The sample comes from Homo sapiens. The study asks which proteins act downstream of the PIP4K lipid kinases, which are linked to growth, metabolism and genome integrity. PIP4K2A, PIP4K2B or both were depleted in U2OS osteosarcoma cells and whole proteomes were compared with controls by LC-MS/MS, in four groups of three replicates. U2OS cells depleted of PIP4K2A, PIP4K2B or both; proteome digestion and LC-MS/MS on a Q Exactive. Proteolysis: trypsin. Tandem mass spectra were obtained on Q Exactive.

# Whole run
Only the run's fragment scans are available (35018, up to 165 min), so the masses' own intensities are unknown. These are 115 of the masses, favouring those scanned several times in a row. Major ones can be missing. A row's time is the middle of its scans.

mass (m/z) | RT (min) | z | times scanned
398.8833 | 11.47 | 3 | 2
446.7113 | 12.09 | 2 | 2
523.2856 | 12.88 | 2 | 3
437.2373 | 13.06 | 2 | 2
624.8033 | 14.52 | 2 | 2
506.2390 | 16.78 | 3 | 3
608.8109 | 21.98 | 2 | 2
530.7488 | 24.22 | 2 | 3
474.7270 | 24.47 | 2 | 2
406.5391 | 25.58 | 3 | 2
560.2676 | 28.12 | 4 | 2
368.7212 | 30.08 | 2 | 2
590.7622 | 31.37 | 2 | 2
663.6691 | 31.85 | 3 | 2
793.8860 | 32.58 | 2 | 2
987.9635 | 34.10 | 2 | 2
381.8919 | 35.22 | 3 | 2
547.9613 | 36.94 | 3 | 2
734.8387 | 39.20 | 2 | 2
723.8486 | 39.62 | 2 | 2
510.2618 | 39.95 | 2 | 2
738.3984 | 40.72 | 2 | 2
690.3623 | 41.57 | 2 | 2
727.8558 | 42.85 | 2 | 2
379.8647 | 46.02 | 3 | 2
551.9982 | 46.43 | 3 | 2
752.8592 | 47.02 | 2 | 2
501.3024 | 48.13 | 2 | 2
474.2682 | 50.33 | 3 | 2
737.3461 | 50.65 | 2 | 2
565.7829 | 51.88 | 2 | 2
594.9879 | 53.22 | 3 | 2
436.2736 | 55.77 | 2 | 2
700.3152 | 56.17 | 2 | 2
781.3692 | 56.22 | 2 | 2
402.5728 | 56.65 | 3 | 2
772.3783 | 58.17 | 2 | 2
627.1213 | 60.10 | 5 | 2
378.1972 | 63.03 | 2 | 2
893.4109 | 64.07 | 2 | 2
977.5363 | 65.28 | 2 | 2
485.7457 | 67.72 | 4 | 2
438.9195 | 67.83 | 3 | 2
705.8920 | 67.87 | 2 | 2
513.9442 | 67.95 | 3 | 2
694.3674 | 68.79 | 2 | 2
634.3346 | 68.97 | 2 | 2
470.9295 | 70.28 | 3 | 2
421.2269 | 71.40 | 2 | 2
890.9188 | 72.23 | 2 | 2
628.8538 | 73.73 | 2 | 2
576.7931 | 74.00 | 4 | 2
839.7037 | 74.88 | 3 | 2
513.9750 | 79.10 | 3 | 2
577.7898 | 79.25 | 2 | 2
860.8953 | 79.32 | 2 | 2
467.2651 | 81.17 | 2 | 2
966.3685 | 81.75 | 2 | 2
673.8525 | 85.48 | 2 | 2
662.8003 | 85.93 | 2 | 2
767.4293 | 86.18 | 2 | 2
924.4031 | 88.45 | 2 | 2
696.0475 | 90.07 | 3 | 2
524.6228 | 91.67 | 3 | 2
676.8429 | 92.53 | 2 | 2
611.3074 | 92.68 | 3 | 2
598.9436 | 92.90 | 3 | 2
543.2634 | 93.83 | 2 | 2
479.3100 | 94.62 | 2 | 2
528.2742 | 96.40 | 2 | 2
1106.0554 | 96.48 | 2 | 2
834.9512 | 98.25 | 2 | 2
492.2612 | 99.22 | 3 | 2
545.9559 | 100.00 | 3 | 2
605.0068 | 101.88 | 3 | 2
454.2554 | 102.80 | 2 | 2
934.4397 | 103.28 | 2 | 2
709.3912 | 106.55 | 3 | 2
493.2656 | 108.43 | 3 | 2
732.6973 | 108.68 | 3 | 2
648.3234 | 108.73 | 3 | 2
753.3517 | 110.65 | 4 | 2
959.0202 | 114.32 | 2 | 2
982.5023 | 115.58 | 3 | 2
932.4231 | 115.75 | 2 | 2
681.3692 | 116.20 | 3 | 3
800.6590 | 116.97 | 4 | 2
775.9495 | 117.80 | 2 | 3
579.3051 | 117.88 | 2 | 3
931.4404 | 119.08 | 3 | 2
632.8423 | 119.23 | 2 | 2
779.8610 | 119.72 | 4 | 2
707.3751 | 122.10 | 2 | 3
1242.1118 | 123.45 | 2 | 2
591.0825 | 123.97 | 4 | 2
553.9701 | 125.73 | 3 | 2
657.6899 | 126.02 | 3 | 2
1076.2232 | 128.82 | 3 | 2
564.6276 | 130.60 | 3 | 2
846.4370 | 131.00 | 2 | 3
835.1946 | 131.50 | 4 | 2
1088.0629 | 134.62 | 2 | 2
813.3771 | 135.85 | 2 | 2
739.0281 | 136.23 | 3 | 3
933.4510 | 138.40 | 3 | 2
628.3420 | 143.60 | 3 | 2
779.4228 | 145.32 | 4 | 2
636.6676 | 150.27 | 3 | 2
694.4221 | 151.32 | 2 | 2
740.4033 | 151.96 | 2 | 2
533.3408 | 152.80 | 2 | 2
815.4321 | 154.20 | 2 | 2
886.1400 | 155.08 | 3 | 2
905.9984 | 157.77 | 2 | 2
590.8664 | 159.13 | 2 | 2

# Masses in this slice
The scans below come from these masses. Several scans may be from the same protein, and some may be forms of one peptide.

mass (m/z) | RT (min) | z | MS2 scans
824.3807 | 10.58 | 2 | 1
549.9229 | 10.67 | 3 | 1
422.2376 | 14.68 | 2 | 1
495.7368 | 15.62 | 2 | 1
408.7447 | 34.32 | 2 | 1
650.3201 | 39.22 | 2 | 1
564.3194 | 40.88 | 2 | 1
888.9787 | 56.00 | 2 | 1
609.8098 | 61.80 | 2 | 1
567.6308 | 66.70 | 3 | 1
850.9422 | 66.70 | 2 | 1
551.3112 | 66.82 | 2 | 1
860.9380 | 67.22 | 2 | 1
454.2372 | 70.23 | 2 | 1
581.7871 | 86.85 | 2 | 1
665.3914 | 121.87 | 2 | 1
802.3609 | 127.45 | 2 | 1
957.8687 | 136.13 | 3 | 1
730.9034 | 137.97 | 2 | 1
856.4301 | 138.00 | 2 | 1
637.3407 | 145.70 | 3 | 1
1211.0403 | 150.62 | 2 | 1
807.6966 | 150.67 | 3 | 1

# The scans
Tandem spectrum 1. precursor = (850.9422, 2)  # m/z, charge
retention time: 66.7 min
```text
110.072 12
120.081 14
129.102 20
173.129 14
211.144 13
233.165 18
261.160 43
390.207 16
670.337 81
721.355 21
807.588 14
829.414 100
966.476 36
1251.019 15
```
Top candidate: FLTPIYHPNIDSAGR (high)
Source protein: Ubiquitin-conjugating enzyme E2 T (UBE2T, Q9NPD8)
Fragment assignments:
y4	390.207
y8	829.414
y9	966.476
y12²⁺	670.337
b2	261.160
a2	233.165
internal-PI	211.144
immonium H	110.072
immonium F	120.081

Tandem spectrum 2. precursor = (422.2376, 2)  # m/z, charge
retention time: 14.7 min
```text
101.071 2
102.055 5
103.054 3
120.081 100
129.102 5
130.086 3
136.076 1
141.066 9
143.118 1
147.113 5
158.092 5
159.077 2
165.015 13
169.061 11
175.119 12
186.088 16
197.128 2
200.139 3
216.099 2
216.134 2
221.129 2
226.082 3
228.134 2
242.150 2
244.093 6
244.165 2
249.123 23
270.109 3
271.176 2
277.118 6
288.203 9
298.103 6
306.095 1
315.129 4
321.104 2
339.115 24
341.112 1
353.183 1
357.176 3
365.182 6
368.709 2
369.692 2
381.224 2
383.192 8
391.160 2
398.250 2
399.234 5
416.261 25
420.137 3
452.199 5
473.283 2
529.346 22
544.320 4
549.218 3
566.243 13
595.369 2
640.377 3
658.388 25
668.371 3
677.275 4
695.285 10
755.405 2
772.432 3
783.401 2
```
Top candidate: ANELQLR (very high)
Source protein: Plectin (PLEC, Q15149)
Fragment assignments:
y1	175.119
y2	288.203
y3	416.261
y4	529.346
y5	658.388
y6	772.432
b2	186.088
b3	315.129
y2-NH3	271.176
y3-H2O	398.250
y3-NH3	399.234
y5-H2O	640.377
y6-NH3	755.405
b2-NH3	169.061
b3-NH3	298.103
a2	158.092
internal-NEL	357.176
immonium Q	101.071
immonium E	102.055

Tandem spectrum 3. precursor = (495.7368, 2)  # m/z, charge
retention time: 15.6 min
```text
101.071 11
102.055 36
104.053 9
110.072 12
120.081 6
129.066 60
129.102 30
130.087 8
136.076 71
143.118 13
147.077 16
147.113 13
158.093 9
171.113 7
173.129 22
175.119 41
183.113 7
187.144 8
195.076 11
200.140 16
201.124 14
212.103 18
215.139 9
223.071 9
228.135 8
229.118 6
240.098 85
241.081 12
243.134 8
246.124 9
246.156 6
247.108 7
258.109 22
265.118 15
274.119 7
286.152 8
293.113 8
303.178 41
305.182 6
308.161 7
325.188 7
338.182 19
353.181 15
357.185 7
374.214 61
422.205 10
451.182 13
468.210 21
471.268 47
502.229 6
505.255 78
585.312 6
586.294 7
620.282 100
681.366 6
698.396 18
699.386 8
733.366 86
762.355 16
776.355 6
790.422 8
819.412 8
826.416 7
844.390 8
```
Top candidate: EQLDMAGAR (very high)
Source protein: Dynactin subunit 1 (DCTN1, Q14203)
Fragment assignments:
y1	175.119
y2	246.156
y3	303.178
y4	374.214
y5	505.255
y6	620.282
y7	733.366
b2	258.109
y1-NH3	158.093
y3-NH3	286.152
y4-NH3	357.185
y8-NH3	844.390
b2-H2O	240.098
b2-NH3	241.081
b3-H2O	353.181
b4-H2O	468.210
a1	102.055
internal-AG	129.066
internal-LD-CO	201.124
internal-LD	229.118
immonium Q	101.071
immonium M	104.053

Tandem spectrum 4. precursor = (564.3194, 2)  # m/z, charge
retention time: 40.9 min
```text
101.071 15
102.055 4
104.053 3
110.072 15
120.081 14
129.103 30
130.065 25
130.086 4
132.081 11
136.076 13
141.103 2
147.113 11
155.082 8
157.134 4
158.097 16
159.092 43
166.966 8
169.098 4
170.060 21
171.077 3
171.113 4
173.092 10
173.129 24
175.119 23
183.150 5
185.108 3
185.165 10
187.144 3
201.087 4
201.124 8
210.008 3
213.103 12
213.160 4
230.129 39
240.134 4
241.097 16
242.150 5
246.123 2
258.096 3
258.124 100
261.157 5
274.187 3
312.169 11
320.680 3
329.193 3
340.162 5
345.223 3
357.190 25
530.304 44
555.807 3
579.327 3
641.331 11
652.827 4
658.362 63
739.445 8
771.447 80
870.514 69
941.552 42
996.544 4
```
Top candidate: WAVIQGQAVR (very high)
Source protein: Mitotic interactor and substrate of PLK1 (MISP, Q8IVT2)
Fragment assignments:
y1	175.119
y2	274.187
y3	345.223
y5	530.304
y6	658.362
y7	771.447
y8	870.514
y9	941.552
b2	258.124
b3	357.190
y6-NH3	641.331
a2	230.129
a3	329.193
p-NH3²⁺	555.807
internal-AV	171.113
internal-VI-CO	185.165
internal-VI	213.160
internal-IQ	242.150
immonium Q	101.071
immonium W	159.092

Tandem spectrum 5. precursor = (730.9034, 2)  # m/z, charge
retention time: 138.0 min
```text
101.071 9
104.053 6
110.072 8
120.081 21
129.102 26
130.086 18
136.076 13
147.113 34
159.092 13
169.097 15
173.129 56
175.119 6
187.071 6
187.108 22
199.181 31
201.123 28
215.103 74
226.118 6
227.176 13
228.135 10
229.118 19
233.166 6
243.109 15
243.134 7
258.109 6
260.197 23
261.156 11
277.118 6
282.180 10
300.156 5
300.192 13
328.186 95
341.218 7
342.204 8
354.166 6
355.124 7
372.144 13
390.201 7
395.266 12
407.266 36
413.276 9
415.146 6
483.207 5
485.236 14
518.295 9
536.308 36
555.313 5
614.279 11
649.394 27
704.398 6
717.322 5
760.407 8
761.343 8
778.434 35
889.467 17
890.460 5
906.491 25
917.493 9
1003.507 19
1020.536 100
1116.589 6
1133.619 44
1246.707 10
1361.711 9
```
Top candidate: VDLLNQEIEFLK (very high)
Source protein: Keratin, type II cytoskeletal 2 epidermal (KRT2, P35908) (or a close relative), a common contaminant
Fragment assignments:
y1	147.113
y2	260.197
y3	407.266
y4	536.308
y5	649.394
y6	778.434
y7	906.491
y8	1020.536
y9	1133.619
y10	1246.707
b2	215.103
b3	328.186
b5	555.313
y1-H2O	129.102
y1-NH3	130.086
y4-H2O	518.295
y7-NH3	889.467
y8-NH3	1003.507
y9-NH3	1116.589
a2	187.108
a3	300.192
internal-LL-CO	199.181
internal-DL-CO	201.123
internal-LL	227.176
internal-LN	228.135
internal-DL	229.118
internal-NQ	243.109
internal-EI	243.134
internal-QE	258.109
internal-EF	277.118
internal-LLN	341.218
internal-DLL	342.204
internal-IEF	390.201
internal-LNQE	485.236
immonium Q	101.071
immonium F	120.081

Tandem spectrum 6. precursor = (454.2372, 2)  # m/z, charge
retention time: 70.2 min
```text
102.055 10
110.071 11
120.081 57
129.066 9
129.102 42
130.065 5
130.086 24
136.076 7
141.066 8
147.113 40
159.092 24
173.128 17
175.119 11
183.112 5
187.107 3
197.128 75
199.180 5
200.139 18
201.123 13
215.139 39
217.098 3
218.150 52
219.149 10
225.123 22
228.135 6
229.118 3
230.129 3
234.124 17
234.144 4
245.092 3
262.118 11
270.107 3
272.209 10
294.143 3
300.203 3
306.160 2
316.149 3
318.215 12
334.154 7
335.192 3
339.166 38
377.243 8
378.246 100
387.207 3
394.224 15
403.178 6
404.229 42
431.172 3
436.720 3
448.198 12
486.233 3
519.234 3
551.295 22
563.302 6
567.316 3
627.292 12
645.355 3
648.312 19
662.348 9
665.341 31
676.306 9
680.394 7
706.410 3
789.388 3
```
Top candidate: ELNFWAK (very high)
Source protein: Mitochondrial disaggregase (CLPB, Q9H078)
Fragment assignments:
y1	147.113
y2	218.150
y3	404.229
y4	551.295
y5	665.341
y1-H2O	129.102
y1-NH3	130.086
y2-H2O	200.139
y2-NH3	201.123
y3-NH3	387.207
y5-NH3	648.312
b2-H2O	225.123
b3-H2O	339.166
b4-H2O	486.233
a1	102.055
a2	215.139
internal-LN	228.135
internal-NF-CO	234.124
internal-NF	262.118
internal-FW-CO	306.160
internal-FW	334.154
internal-NFW	448.198
internal-NFWA	519.234
immonium F	120.081
immonium W	159.092

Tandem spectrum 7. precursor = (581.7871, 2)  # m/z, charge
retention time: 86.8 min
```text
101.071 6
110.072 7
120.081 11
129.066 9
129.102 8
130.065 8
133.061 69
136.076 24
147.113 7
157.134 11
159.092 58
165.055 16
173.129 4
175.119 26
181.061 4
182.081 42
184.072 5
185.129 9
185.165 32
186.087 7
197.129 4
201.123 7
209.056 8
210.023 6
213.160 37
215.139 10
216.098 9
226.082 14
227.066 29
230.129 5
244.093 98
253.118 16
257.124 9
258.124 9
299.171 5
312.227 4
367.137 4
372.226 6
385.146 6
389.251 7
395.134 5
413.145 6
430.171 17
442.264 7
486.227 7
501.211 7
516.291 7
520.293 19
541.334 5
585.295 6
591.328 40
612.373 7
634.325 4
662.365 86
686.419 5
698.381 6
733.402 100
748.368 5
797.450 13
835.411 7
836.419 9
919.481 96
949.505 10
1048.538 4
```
Top candidate: DQWAAAMTLR (very high)
Source protein: Ubiquitin-conjugating enzyme E2 K (UBE2K, P61086)
Fragment assignments:
y1	175.119
y3	389.251
y4	520.293
y5	591.328
y6	662.365
y7	733.402
y8	919.481
b2	244.093
b3	430.171
b4	501.211
y3-NH3	372.226
b2-H2O	226.082
b2-NH3	227.066
b3-NH3	413.145
a2	216.098
internal-TL-H2O	197.129
internal-TL	215.139
internal-WA-CO	230.129
internal-WA	258.124
immonium Q	101.071
immonium W	159.092

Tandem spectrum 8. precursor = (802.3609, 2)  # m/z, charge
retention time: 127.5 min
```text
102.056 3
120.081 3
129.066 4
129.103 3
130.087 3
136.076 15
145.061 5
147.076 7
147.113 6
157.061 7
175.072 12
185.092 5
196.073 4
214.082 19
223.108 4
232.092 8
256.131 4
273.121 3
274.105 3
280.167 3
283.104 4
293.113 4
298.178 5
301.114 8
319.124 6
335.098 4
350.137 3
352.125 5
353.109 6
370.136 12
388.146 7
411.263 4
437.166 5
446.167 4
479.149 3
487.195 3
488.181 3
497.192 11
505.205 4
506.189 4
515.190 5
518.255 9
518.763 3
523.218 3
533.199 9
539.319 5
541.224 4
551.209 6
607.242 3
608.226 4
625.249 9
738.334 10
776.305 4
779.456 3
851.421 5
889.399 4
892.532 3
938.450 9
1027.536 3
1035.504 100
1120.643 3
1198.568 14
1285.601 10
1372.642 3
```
Top candidate: SSGSSSYGSGGRQSGSR (low)
Source protein: Keratin, type II cytoskeletal 2 epidermal (KRT2, P35908) (or a close relative), a common contaminant, if the peptide is right
Fragment assignments:
y12	1198.568
y13	1285.601
y14	1372.642
b2	175.072
b3	232.092
b4	319.124
b2-H2O	157.061
b3-H2O	214.082
b4-H2O	301.114
b5-H2O	388.146
a2	147.076
internal-QSG	273.121
immonium Y	136.076

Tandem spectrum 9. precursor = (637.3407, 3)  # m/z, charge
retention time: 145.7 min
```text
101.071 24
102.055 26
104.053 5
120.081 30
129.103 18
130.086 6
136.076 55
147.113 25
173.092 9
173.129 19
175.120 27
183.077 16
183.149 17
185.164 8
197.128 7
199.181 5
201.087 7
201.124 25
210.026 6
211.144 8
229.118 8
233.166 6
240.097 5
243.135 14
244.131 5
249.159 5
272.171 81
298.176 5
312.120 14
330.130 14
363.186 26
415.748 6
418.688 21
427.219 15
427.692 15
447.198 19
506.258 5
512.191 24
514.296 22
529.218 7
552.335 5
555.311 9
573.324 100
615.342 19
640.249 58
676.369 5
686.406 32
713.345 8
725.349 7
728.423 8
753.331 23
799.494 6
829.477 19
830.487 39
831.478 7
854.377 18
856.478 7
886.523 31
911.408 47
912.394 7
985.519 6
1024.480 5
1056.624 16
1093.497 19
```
Top candidate: C(cam)RPDQ(-nh3)LTGLSLLPLSEK (moderate)
Source protein: Plectin (PLEC, Q15149), if the peptide is right
Fragment assignments:
y1	147.113
y3	363.186
y5	573.324
y6	686.406
y7	799.494
y8	886.523
y10	1056.624
b4	529.218
b5	640.249
b6	753.331
b7	854.377
b7²⁺	427.692
b8	911.408
b9	1024.480
y1-H2O	129.103
y1-NH3	130.086
y3-H2O²⁺	173.092
y5-H2O	555.311
b4-NH3	512.191
b5-NH3²⁺	312.120
b7-H2O²⁺	418.688
b8-H2O²⁺	447.198
b10-H2O	1093.497
internal-LS-CO	173.129
internal-LP-CO	183.149
internal-LS	201.124
internal-LP	211.144
internal-PLS	298.176
internal-PLSE	427.219
immonium E	102.055

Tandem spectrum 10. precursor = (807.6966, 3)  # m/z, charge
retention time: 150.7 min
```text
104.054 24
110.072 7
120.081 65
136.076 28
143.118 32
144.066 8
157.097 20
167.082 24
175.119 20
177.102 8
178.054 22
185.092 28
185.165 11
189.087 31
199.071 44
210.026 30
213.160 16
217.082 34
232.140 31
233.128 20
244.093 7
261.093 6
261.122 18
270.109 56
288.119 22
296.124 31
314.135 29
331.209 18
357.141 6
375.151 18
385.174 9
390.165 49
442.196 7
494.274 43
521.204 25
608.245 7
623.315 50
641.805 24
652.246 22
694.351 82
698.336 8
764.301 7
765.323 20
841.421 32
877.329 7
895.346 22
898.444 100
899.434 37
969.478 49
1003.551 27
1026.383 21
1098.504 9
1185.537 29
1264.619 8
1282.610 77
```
Top candidate: DTASPYEMMLPSEAGFAEYVGR (very high)
Source protein: Thiosulfate sulfurtransferase (TST, Q16762)
Fragment assignments:
y1	175.119
y2	232.140
y3	331.209
y4	494.274
y5	623.315
y6	694.351
y7	841.421
y8	898.444
y9	969.478
y10	1098.504
y11	1185.537
y12	1282.610
y12²⁺	641.805
y13²⁺	698.336
b2	217.082
b3	288.119
b4	375.151
b7	764.301
b8	895.346
b9	1026.383
y12-H2O	1264.619
b2-H2O	199.071
b3-H2O	270.109
b4-H2O	357.141
b8-H2O	877.329
a2	189.087
internal-VG	157.097
internal-SP-H2O	167.082
internal-SP	185.092
internal-PY-CO	233.128
internal-PY	261.122
internal-PSE-H2O	296.124
internal-PSE	314.135
internal-PSEA	385.174
internal-PYE	390.165
internal-PSEAG	442.196
internal-PYEM	521.204
internal-PYEMM	652.246
immonium M	104.054
immonium F	120.081
immonium Y	136.076

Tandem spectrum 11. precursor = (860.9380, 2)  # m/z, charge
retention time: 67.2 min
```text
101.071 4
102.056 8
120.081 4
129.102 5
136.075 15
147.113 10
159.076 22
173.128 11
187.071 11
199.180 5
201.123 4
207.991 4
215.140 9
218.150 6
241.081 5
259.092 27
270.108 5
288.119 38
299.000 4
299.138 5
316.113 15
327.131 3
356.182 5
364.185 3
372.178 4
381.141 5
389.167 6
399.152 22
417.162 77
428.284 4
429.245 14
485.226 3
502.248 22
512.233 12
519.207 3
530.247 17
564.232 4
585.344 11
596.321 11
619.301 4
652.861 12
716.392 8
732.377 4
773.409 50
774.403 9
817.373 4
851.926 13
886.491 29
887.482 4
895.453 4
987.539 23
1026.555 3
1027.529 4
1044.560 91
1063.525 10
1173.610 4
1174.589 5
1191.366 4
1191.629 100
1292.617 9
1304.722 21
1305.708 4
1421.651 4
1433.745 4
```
Top candidate: TGEEIFGTIGMRPNAK (very high)
Source protein: Protein arginine N-methyltransferase 1 (PRMT1, Q99873)
Fragment assignments:
y1	147.113
y2	218.150
y4	429.245
y5	585.344
y6	716.392
y7	773.409
y8	886.491
y9	987.539
y10	1044.560
y11	1191.629
y11²⁺	596.321
y12	1304.722
y12²⁺	652.861
y13	1433.745
b2	159.076
b3	288.119
b4	417.162
b5	530.247
b12	1292.617
y1-H2O	129.102
y2-NH3	201.123
y10-H2O	1026.555
y10-NH3	1027.529
y11-H2O	1173.610
b3-H2O	270.108
b4-H2O	399.152
b5-H2O	512.233
b8-H2O	817.373
a4	389.167
a5	502.248
p-H2O²⁺	851.926
internal-GE	187.071
internal-TI	215.140
internal-EE-H2O	241.081
internal-EE	259.092
internal-GEE	316.113
internal-EEI	372.178
immonium E	102.056
immonium F	120.081

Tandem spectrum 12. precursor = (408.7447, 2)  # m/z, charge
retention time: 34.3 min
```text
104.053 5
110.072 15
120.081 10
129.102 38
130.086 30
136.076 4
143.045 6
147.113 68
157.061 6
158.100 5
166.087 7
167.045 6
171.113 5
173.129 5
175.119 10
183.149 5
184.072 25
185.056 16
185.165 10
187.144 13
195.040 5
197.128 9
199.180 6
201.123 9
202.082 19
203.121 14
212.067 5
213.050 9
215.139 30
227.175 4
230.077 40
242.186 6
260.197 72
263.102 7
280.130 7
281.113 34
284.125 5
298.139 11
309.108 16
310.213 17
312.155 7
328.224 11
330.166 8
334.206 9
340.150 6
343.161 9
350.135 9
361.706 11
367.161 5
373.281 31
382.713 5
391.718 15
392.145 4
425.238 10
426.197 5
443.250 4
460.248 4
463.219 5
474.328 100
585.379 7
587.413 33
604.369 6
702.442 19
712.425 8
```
Top candidate: NDITLLK (low); NDLTLLK (low)
Mass alone cannot separate the I and L versions.
Source protein: Chymotrypsinogen B2 (CTRB2, Q6GPI1) (or a close relative)
Fragment assignments (first sequence):
y1	147.113
y2	260.197
y3	373.281
y4	474.328
y5	587.413
y6	702.442
b2	230.077
b3	343.161
y1-H2O	129.102
y1-NH3	130.086
y2-H2O	242.186
b2-H2O	212.067
b2-NH3	213.050
b4-H2O	426.197
a2	202.082
internal-IT-CO	187.144
internal-IT-H2O	197.128
internal-LL-CO	199.180
internal-IT	215.139
internal-LL	227.175
internal-ITL-H2O	310.213
internal-DIT-H2O	312.155
internal-ITL	328.224
internal-DIT	330.166
internal-DITL	443.250

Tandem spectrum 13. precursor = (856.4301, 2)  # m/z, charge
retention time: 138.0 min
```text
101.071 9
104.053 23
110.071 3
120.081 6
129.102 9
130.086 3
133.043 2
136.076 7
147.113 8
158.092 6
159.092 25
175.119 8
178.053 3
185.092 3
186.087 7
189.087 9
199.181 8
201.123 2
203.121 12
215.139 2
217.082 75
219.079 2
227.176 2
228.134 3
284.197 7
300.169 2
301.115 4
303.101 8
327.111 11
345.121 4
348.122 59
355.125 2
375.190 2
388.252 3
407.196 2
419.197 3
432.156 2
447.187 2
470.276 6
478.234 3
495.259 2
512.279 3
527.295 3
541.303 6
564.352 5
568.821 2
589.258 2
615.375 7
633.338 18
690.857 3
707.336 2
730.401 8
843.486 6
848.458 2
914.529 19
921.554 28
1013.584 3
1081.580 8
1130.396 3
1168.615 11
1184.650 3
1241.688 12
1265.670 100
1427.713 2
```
Top candidate: SEMVPSC(cam)PFIYIIR (very high)
Source protein: Nuclear pore complex protein Nup85 (NUP85, Q9BW27)
Fragment assignments:
y1	175.119
y4	564.352
y7	921.554
y8	1081.580
y9	1168.615
y10	1265.670
y10²⁺	633.338
b2	217.082
b3	348.122
b4	447.187
y1-NH3	158.092
a2	189.087
a4	419.197
internal-PS	185.092
internal-II-CO	199.181
internal-II	227.176
internal-PSC(cam)-H2O	327.111
internal-PSC(cam)	345.121
immonium M	104.053
immonium F	120.081
immonium C(cam)	133.043
immonium Y	136.076

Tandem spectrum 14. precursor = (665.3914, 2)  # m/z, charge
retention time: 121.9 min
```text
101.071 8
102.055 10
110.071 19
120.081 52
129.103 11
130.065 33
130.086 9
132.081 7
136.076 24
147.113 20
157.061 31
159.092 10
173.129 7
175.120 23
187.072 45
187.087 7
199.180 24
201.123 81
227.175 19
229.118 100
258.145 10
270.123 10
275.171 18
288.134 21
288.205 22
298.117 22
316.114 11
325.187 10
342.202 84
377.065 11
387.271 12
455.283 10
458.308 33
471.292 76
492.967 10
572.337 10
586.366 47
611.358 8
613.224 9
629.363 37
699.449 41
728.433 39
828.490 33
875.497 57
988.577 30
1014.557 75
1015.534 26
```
Top candidate: DIIIFVGTPVQK (very high)
Source protein: Proliferation marker protein Ki-67 (MKI67, P46013)
Fragment assignments:
y1	147.113
y2	275.171
y4	471.292
y5	572.337
y6	629.363
y7	728.433
y8	875.497
y9	988.577
b2	229.118
b3	342.202
b4	455.283
y1-H2O	129.103
y1-NH3	130.086
y2-NH3	258.145
y6-H2O	611.358
a2	201.123
internal-II-CO	199.180
internal-II	227.175
internal-PVQ	325.187
immonium Q	101.071
immonium F	120.081

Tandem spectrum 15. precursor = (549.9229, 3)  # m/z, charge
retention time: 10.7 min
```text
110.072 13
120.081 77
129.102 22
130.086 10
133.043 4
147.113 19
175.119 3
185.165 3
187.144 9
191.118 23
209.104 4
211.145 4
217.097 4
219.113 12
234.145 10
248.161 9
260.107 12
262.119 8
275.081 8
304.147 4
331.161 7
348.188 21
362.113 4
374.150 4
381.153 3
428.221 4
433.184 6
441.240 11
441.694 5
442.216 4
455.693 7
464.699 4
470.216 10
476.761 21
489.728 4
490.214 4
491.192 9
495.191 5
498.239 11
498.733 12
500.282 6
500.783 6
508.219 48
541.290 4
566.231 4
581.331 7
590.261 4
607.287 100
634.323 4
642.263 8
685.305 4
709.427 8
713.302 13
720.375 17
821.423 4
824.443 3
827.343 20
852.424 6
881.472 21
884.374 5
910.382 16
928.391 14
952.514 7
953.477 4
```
Top candidate: FNAHGDANTIVC(cam)NSK (very high)
Source protein: Galectin-1 (LGALS1, P09382)
Fragment assignments:
y1	147.113
y2	234.145
y3	348.188
y4	508.219
y5	607.287
y5²⁺	304.147
y6	720.375
y7	821.423
b2	262.119
b4	470.216
b6	642.263
b7	713.302
b8	827.343
b9	928.391
b9²⁺	464.699
y1-H2O	129.102
y1-NH3	130.086
y3-NH3	331.161
y4-NH3	491.192
y5-NH3	590.261
b9-H2O	910.382
b9-H2O²⁺	455.693
a7	685.305
internal-AH	209.104
internal-VC(cam)	260.107
internal-C(cam)N	275.081
internal-C(cam)NS	362.113
internal-VC(cam)N	374.150
internal-AHGD	381.153
immonium H	110.072
immonium F	120.081
immonium C(cam)	133.043

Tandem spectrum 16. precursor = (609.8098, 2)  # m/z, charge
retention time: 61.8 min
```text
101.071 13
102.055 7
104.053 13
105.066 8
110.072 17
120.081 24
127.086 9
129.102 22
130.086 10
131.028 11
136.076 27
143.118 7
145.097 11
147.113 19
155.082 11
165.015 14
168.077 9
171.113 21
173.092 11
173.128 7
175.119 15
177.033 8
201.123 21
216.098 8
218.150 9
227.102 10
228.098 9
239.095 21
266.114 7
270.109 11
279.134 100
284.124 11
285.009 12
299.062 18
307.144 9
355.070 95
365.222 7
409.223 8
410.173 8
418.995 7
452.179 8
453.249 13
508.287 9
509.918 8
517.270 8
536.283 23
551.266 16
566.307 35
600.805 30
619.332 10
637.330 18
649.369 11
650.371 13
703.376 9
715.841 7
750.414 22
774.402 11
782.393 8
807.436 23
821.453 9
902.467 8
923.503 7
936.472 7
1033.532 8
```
Top candidate: QGPEGLEVSFR (very high)
Source protein: Ribonuclease H2 subunit C (RNASEH2C, Q8TDP1)
Fragment assignments:
y1	175.119
y3	409.223
y4	508.287
y5	637.330
y6	750.414
y7	807.436
y8	936.472
y9	1033.532
y9²⁺	517.270
b2-H2O	168.077
b3-NH3	266.114
b5-NH3	452.179
a1	101.071
p-H2O²⁺	600.805
internal-GPE	284.124
immonium E	102.055
immonium F	120.081

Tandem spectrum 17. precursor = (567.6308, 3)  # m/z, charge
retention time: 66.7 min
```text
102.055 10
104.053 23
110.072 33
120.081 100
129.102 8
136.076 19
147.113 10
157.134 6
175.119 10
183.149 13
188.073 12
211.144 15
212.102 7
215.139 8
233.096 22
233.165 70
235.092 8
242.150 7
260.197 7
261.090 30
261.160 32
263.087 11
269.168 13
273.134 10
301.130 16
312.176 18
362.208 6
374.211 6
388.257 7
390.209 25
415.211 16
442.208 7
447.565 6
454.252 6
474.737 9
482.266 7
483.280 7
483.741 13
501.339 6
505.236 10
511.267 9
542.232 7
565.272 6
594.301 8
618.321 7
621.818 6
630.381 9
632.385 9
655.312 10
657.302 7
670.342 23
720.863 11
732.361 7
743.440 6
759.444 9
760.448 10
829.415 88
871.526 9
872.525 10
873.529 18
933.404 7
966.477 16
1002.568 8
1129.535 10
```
Same neutral mass as scan 1, at another charge and at about the same time. Shared peaks include that scan's b2, y4, y8, y9 and y12²⁺.
Top candidate: FLTPIYHPNIDSAGR (very high)
Source protein: Ubiquitin-conjugating enzyme E2 T (UBE2T, Q9NPD8)
Fragment assignments:
y1	175.119
y4	390.209
y5	505.236
y6	618.321
y7	732.361
y8	829.415
y8²⁺	415.211
y9	966.477
y9²⁺	483.741
y10	1129.535
y10²⁺	565.272
y11²⁺	621.818
y12²⁺	670.342
y13²⁺	720.863
b2	261.160
b3	362.208
y9-H2O²⁺	474.737
a2	233.165
internal-PI-CO	183.149
internal-PI	211.144
internal-PN	212.102
internal-LT	215.139
internal-YH-CO	273.134
internal-YH	301.130
internal-PIYH	511.267
immonium H	110.072
immonium F	120.081
immonium Y	136.076

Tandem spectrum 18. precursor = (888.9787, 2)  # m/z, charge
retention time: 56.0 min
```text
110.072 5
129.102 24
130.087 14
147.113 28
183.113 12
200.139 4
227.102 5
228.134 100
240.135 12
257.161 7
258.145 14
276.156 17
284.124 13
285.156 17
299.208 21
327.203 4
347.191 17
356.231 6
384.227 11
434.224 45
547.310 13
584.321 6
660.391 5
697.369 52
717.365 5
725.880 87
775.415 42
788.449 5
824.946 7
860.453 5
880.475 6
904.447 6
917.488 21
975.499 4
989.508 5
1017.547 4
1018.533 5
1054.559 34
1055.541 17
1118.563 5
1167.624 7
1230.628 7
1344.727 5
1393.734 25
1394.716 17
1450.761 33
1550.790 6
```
Top candidate: AGVVGPELHEQLLSAEK (very high)
Source protein: Plectin (PLEC, Q15149)
Fragment assignments:
y1	147.113
y2	276.156
y3	347.191
y4	434.224
y5	547.310
y6	660.391
y7	788.449
y8	917.488
y9	1054.559
y10	1167.624
y10²⁺	584.321
y12	1393.734
y12²⁺	697.369
y13	1450.761
y13²⁺	725.880
y14²⁺	775.415
y15²⁺	824.946
b3	228.134
b4	327.203
b5	384.227
b9	860.453
b10	989.508
y1-H2O	129.102
y1-NH3	130.087
y2-H2O	258.145
y13-NH3²⁺	717.365
a3	200.139
a4	299.208
a5	356.231
p-NH3²⁺	880.475
internal-PE	227.102
internal-GPE	284.124
immonium H	110.072

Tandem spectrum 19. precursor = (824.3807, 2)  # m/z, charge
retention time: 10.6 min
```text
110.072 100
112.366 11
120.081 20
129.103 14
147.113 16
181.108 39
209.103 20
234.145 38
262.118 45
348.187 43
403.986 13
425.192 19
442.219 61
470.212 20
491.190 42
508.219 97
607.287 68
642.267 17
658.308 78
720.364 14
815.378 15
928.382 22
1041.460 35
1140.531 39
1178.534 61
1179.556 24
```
Same neutral mass as scan 15, at another charge and at about the same time. Recurring here: scan 15's b6, b9, y1, y2, y3, y4, y5 and y6.
Top candidate: FNAHGDANTIVC(cam)NSK (very high)
Source protein: Galectin-1 (LGALS1, P09382)
Fragment assignments:
y1	147.113
y2	234.145
y3	348.187
y4	508.219
y5	607.287
y6	720.364
y11	1178.534
y12²⁺	658.308
b2	262.118
b4	470.212
b6	642.267
b9	928.382
b10	1041.460
b11	1140.531
y1-H2O	129.103
y4-NH3	491.190
a4	442.219
p-H2O²⁺	815.378
internal-AH-CO	181.108
internal-AH	209.103
immonium H	110.072
immonium F	120.081

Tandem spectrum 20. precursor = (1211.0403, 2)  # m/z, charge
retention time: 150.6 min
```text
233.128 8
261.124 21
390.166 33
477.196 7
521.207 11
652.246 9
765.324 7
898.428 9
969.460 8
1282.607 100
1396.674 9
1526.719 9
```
Same neutral mass as scan 10, in a different charge state and at about the same time. Recurring here: scan 10's y8, y9 and y12.
Top candidate: DTASPYEMMLPSEAGFAEYVGR (low)
Source protein: Thiosulfate sulfurtransferase (TST, Q16762), if the peptide is right
Fragment assignments:
y8	898.428
y9	969.460
y12	1282.607
y14	1526.719
internal-PY-CO	233.128
internal-PY	261.124
internal-PYE	390.166
internal-SPYE	477.196
internal-PYEM	521.207
internal-PYEMM	652.246

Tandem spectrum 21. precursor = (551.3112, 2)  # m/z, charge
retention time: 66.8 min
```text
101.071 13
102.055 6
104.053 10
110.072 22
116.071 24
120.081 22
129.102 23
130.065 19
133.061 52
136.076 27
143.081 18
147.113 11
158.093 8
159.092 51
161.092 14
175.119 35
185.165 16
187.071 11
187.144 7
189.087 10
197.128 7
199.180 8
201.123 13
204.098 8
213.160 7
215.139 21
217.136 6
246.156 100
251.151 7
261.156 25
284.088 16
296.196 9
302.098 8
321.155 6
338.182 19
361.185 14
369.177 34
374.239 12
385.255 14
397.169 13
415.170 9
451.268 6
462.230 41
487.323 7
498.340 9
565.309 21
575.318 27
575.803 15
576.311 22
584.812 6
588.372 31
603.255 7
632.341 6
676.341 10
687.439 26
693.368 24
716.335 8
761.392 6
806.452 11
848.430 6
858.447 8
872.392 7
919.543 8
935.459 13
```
Top candidate: EGDIVTLINK (very high)
Source protein: SH3 domain-containing kinase-binding protein 1 (SH3KBP1, Q96B97)
Fragment assignments:
y1	147.113
y2	261.156
y3	374.239
y4	487.323
y5	588.372
y6	687.439
b2	187.071
b3	302.098
y1-H2O	129.102
b3-H2O	284.088
b4-H2O	397.169
a1	102.055

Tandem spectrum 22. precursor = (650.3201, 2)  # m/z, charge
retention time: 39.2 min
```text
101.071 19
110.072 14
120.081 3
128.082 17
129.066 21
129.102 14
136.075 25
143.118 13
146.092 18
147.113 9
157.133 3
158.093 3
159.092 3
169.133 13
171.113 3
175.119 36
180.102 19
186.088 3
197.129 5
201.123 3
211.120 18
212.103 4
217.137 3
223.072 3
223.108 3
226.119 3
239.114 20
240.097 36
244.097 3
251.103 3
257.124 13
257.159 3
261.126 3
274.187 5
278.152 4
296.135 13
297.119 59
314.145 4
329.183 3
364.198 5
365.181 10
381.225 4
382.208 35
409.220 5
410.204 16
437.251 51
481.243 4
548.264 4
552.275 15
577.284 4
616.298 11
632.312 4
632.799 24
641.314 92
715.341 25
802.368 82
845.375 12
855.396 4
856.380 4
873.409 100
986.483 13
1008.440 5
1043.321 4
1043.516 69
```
Top candidate: QQGLASYDYVR (very high)
Source protein: Plectin (PLEC, Q15149)
Fragment assignments:
y1	175.119
y2	274.187
y3	437.251
y4	552.275
y5	715.341
y6	802.368
y7	873.409
y8	986.483
y9	1043.516
b2	257.124
b3	314.145
y1-NH3	158.093
y2-NH3	257.159
y7-H2O	855.396
y7-NH3	856.380
y10-H2O²⁺	577.284
b2-H2O	239.114
b2-NH3	240.097
b3-H2O	296.135
b3-NH3	297.119
b4-H2O	409.220
b4-NH3	410.204
b5-NH3	481.243
b8-H2O	845.375
b9-H2O	1008.440
a1	101.071
p-H2O²⁺	641.314
internal-GL-CO	143.118
internal-GL	171.113
internal-QG	186.088
internal-SY-CO	223.108
internal-SY	251.103
internal-GLAS	329.183
immonium Y	136.075

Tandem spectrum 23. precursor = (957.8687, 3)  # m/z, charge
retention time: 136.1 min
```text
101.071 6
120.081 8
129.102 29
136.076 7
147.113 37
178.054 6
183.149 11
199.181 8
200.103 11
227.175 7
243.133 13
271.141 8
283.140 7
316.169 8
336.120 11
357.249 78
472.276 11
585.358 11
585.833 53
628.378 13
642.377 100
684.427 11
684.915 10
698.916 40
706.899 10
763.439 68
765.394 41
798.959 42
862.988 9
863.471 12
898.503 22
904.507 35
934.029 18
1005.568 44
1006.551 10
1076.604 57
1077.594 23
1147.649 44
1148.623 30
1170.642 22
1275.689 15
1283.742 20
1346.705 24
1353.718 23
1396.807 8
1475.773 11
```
Top candidate: KGIIRPGTAFELLEAQAATGYVIDPIK (very high)
Source protein: Plectin (PLEC, Q15149)
Fragment assignments:
y1	147.113
y3	357.249
y4	472.276
y5	585.358
y6	684.427
y8	904.507
y9	1005.568
y10	1076.604
y11	1147.649
y12	1275.689
y14	1475.773
b11²⁺	585.833
b12	1283.742
b12²⁺	642.377
b13²⁺	698.916
b14²⁺	763.439
b15²⁺	798.959
b16²⁺	862.988
b17²⁺	898.503
b18²⁺	934.029
y1-H2O	129.102
internal-II-CO	199.181
internal-AQ	200.103
internal-II	227.175
internal-EL	243.133
internal-AQA	271.141
immonium Q	101.071
immonium F	120.081
immonium Y	136.076

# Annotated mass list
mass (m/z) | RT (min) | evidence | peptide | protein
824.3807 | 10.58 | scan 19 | FNAHGDANTIVC(cam)NSK | LGALS1
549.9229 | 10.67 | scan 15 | FNAHGDANTIVC(cam)NSK | LGALS1
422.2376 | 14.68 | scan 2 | ANELQLR | PLEC
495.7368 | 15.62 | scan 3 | EQLDMAGAR | DCTN1
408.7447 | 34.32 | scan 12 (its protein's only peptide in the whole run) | NDITLLK (I or L uncertain) | CTRB2 (or a close relative) (rests on one peptide)
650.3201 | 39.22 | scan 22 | QQGLASYDYVR | PLEC
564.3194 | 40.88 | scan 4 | WAVIQGQAVR | MISP
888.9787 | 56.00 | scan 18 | AGVVGPELHEQLLSAEK | PLEC
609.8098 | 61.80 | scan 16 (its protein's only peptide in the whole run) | QGPEGLEVSFR | RNASEH2C (rests on one peptide)
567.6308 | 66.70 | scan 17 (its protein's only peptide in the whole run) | FLTPIYHPNIDSAGR | UBE2T (rests on one peptide)
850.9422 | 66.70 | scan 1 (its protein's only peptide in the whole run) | FLTPIYHPNIDSAGR | UBE2T (rests on one peptide)
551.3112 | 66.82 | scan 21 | EGDIVTLINK | SH3KBP1
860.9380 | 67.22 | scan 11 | TGEEIFGTIGMRPNAK | PRMT1
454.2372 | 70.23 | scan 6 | ELNFWAK | CLPB
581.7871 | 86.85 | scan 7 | DQWAAAMTLR | UBE2K
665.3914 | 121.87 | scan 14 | DIIIFVGTPVQK | MKI67
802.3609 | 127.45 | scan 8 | SSGSSSYGSGGRQSGSR (only a guess) | KRT2 (or a close relative), a contaminant, if the peptide is right
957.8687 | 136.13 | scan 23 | KGIIRPGTAFELLEAQAATGYVIDPIK | PLEC
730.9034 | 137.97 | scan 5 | VDLLNQEIEFLK | KRT2 (or a close relative), a contaminant
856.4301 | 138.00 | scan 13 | SEMVPSC(cam)PFIYIIR | NUP85
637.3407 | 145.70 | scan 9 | C(cam)RPDQ(-nh3)LTGLSLLPLSEK (uncertain) | PLEC, if the peptide is right
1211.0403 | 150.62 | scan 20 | DTASPYEMMLPSEAGFAEYVGR (uncertain) | TST, if the peptide is right
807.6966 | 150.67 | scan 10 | DTASPYEMMLPSEAGFAEYVGR | TST

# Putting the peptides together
- Scans 2, 18, 22 and 23: 4 peptides of Plectin (PLEC, Q15149). These scans cover residues 411-417, 3552-3568, 3771-3781 and 4092-4118 of its 4684 residues. Scan 9 may belong here too.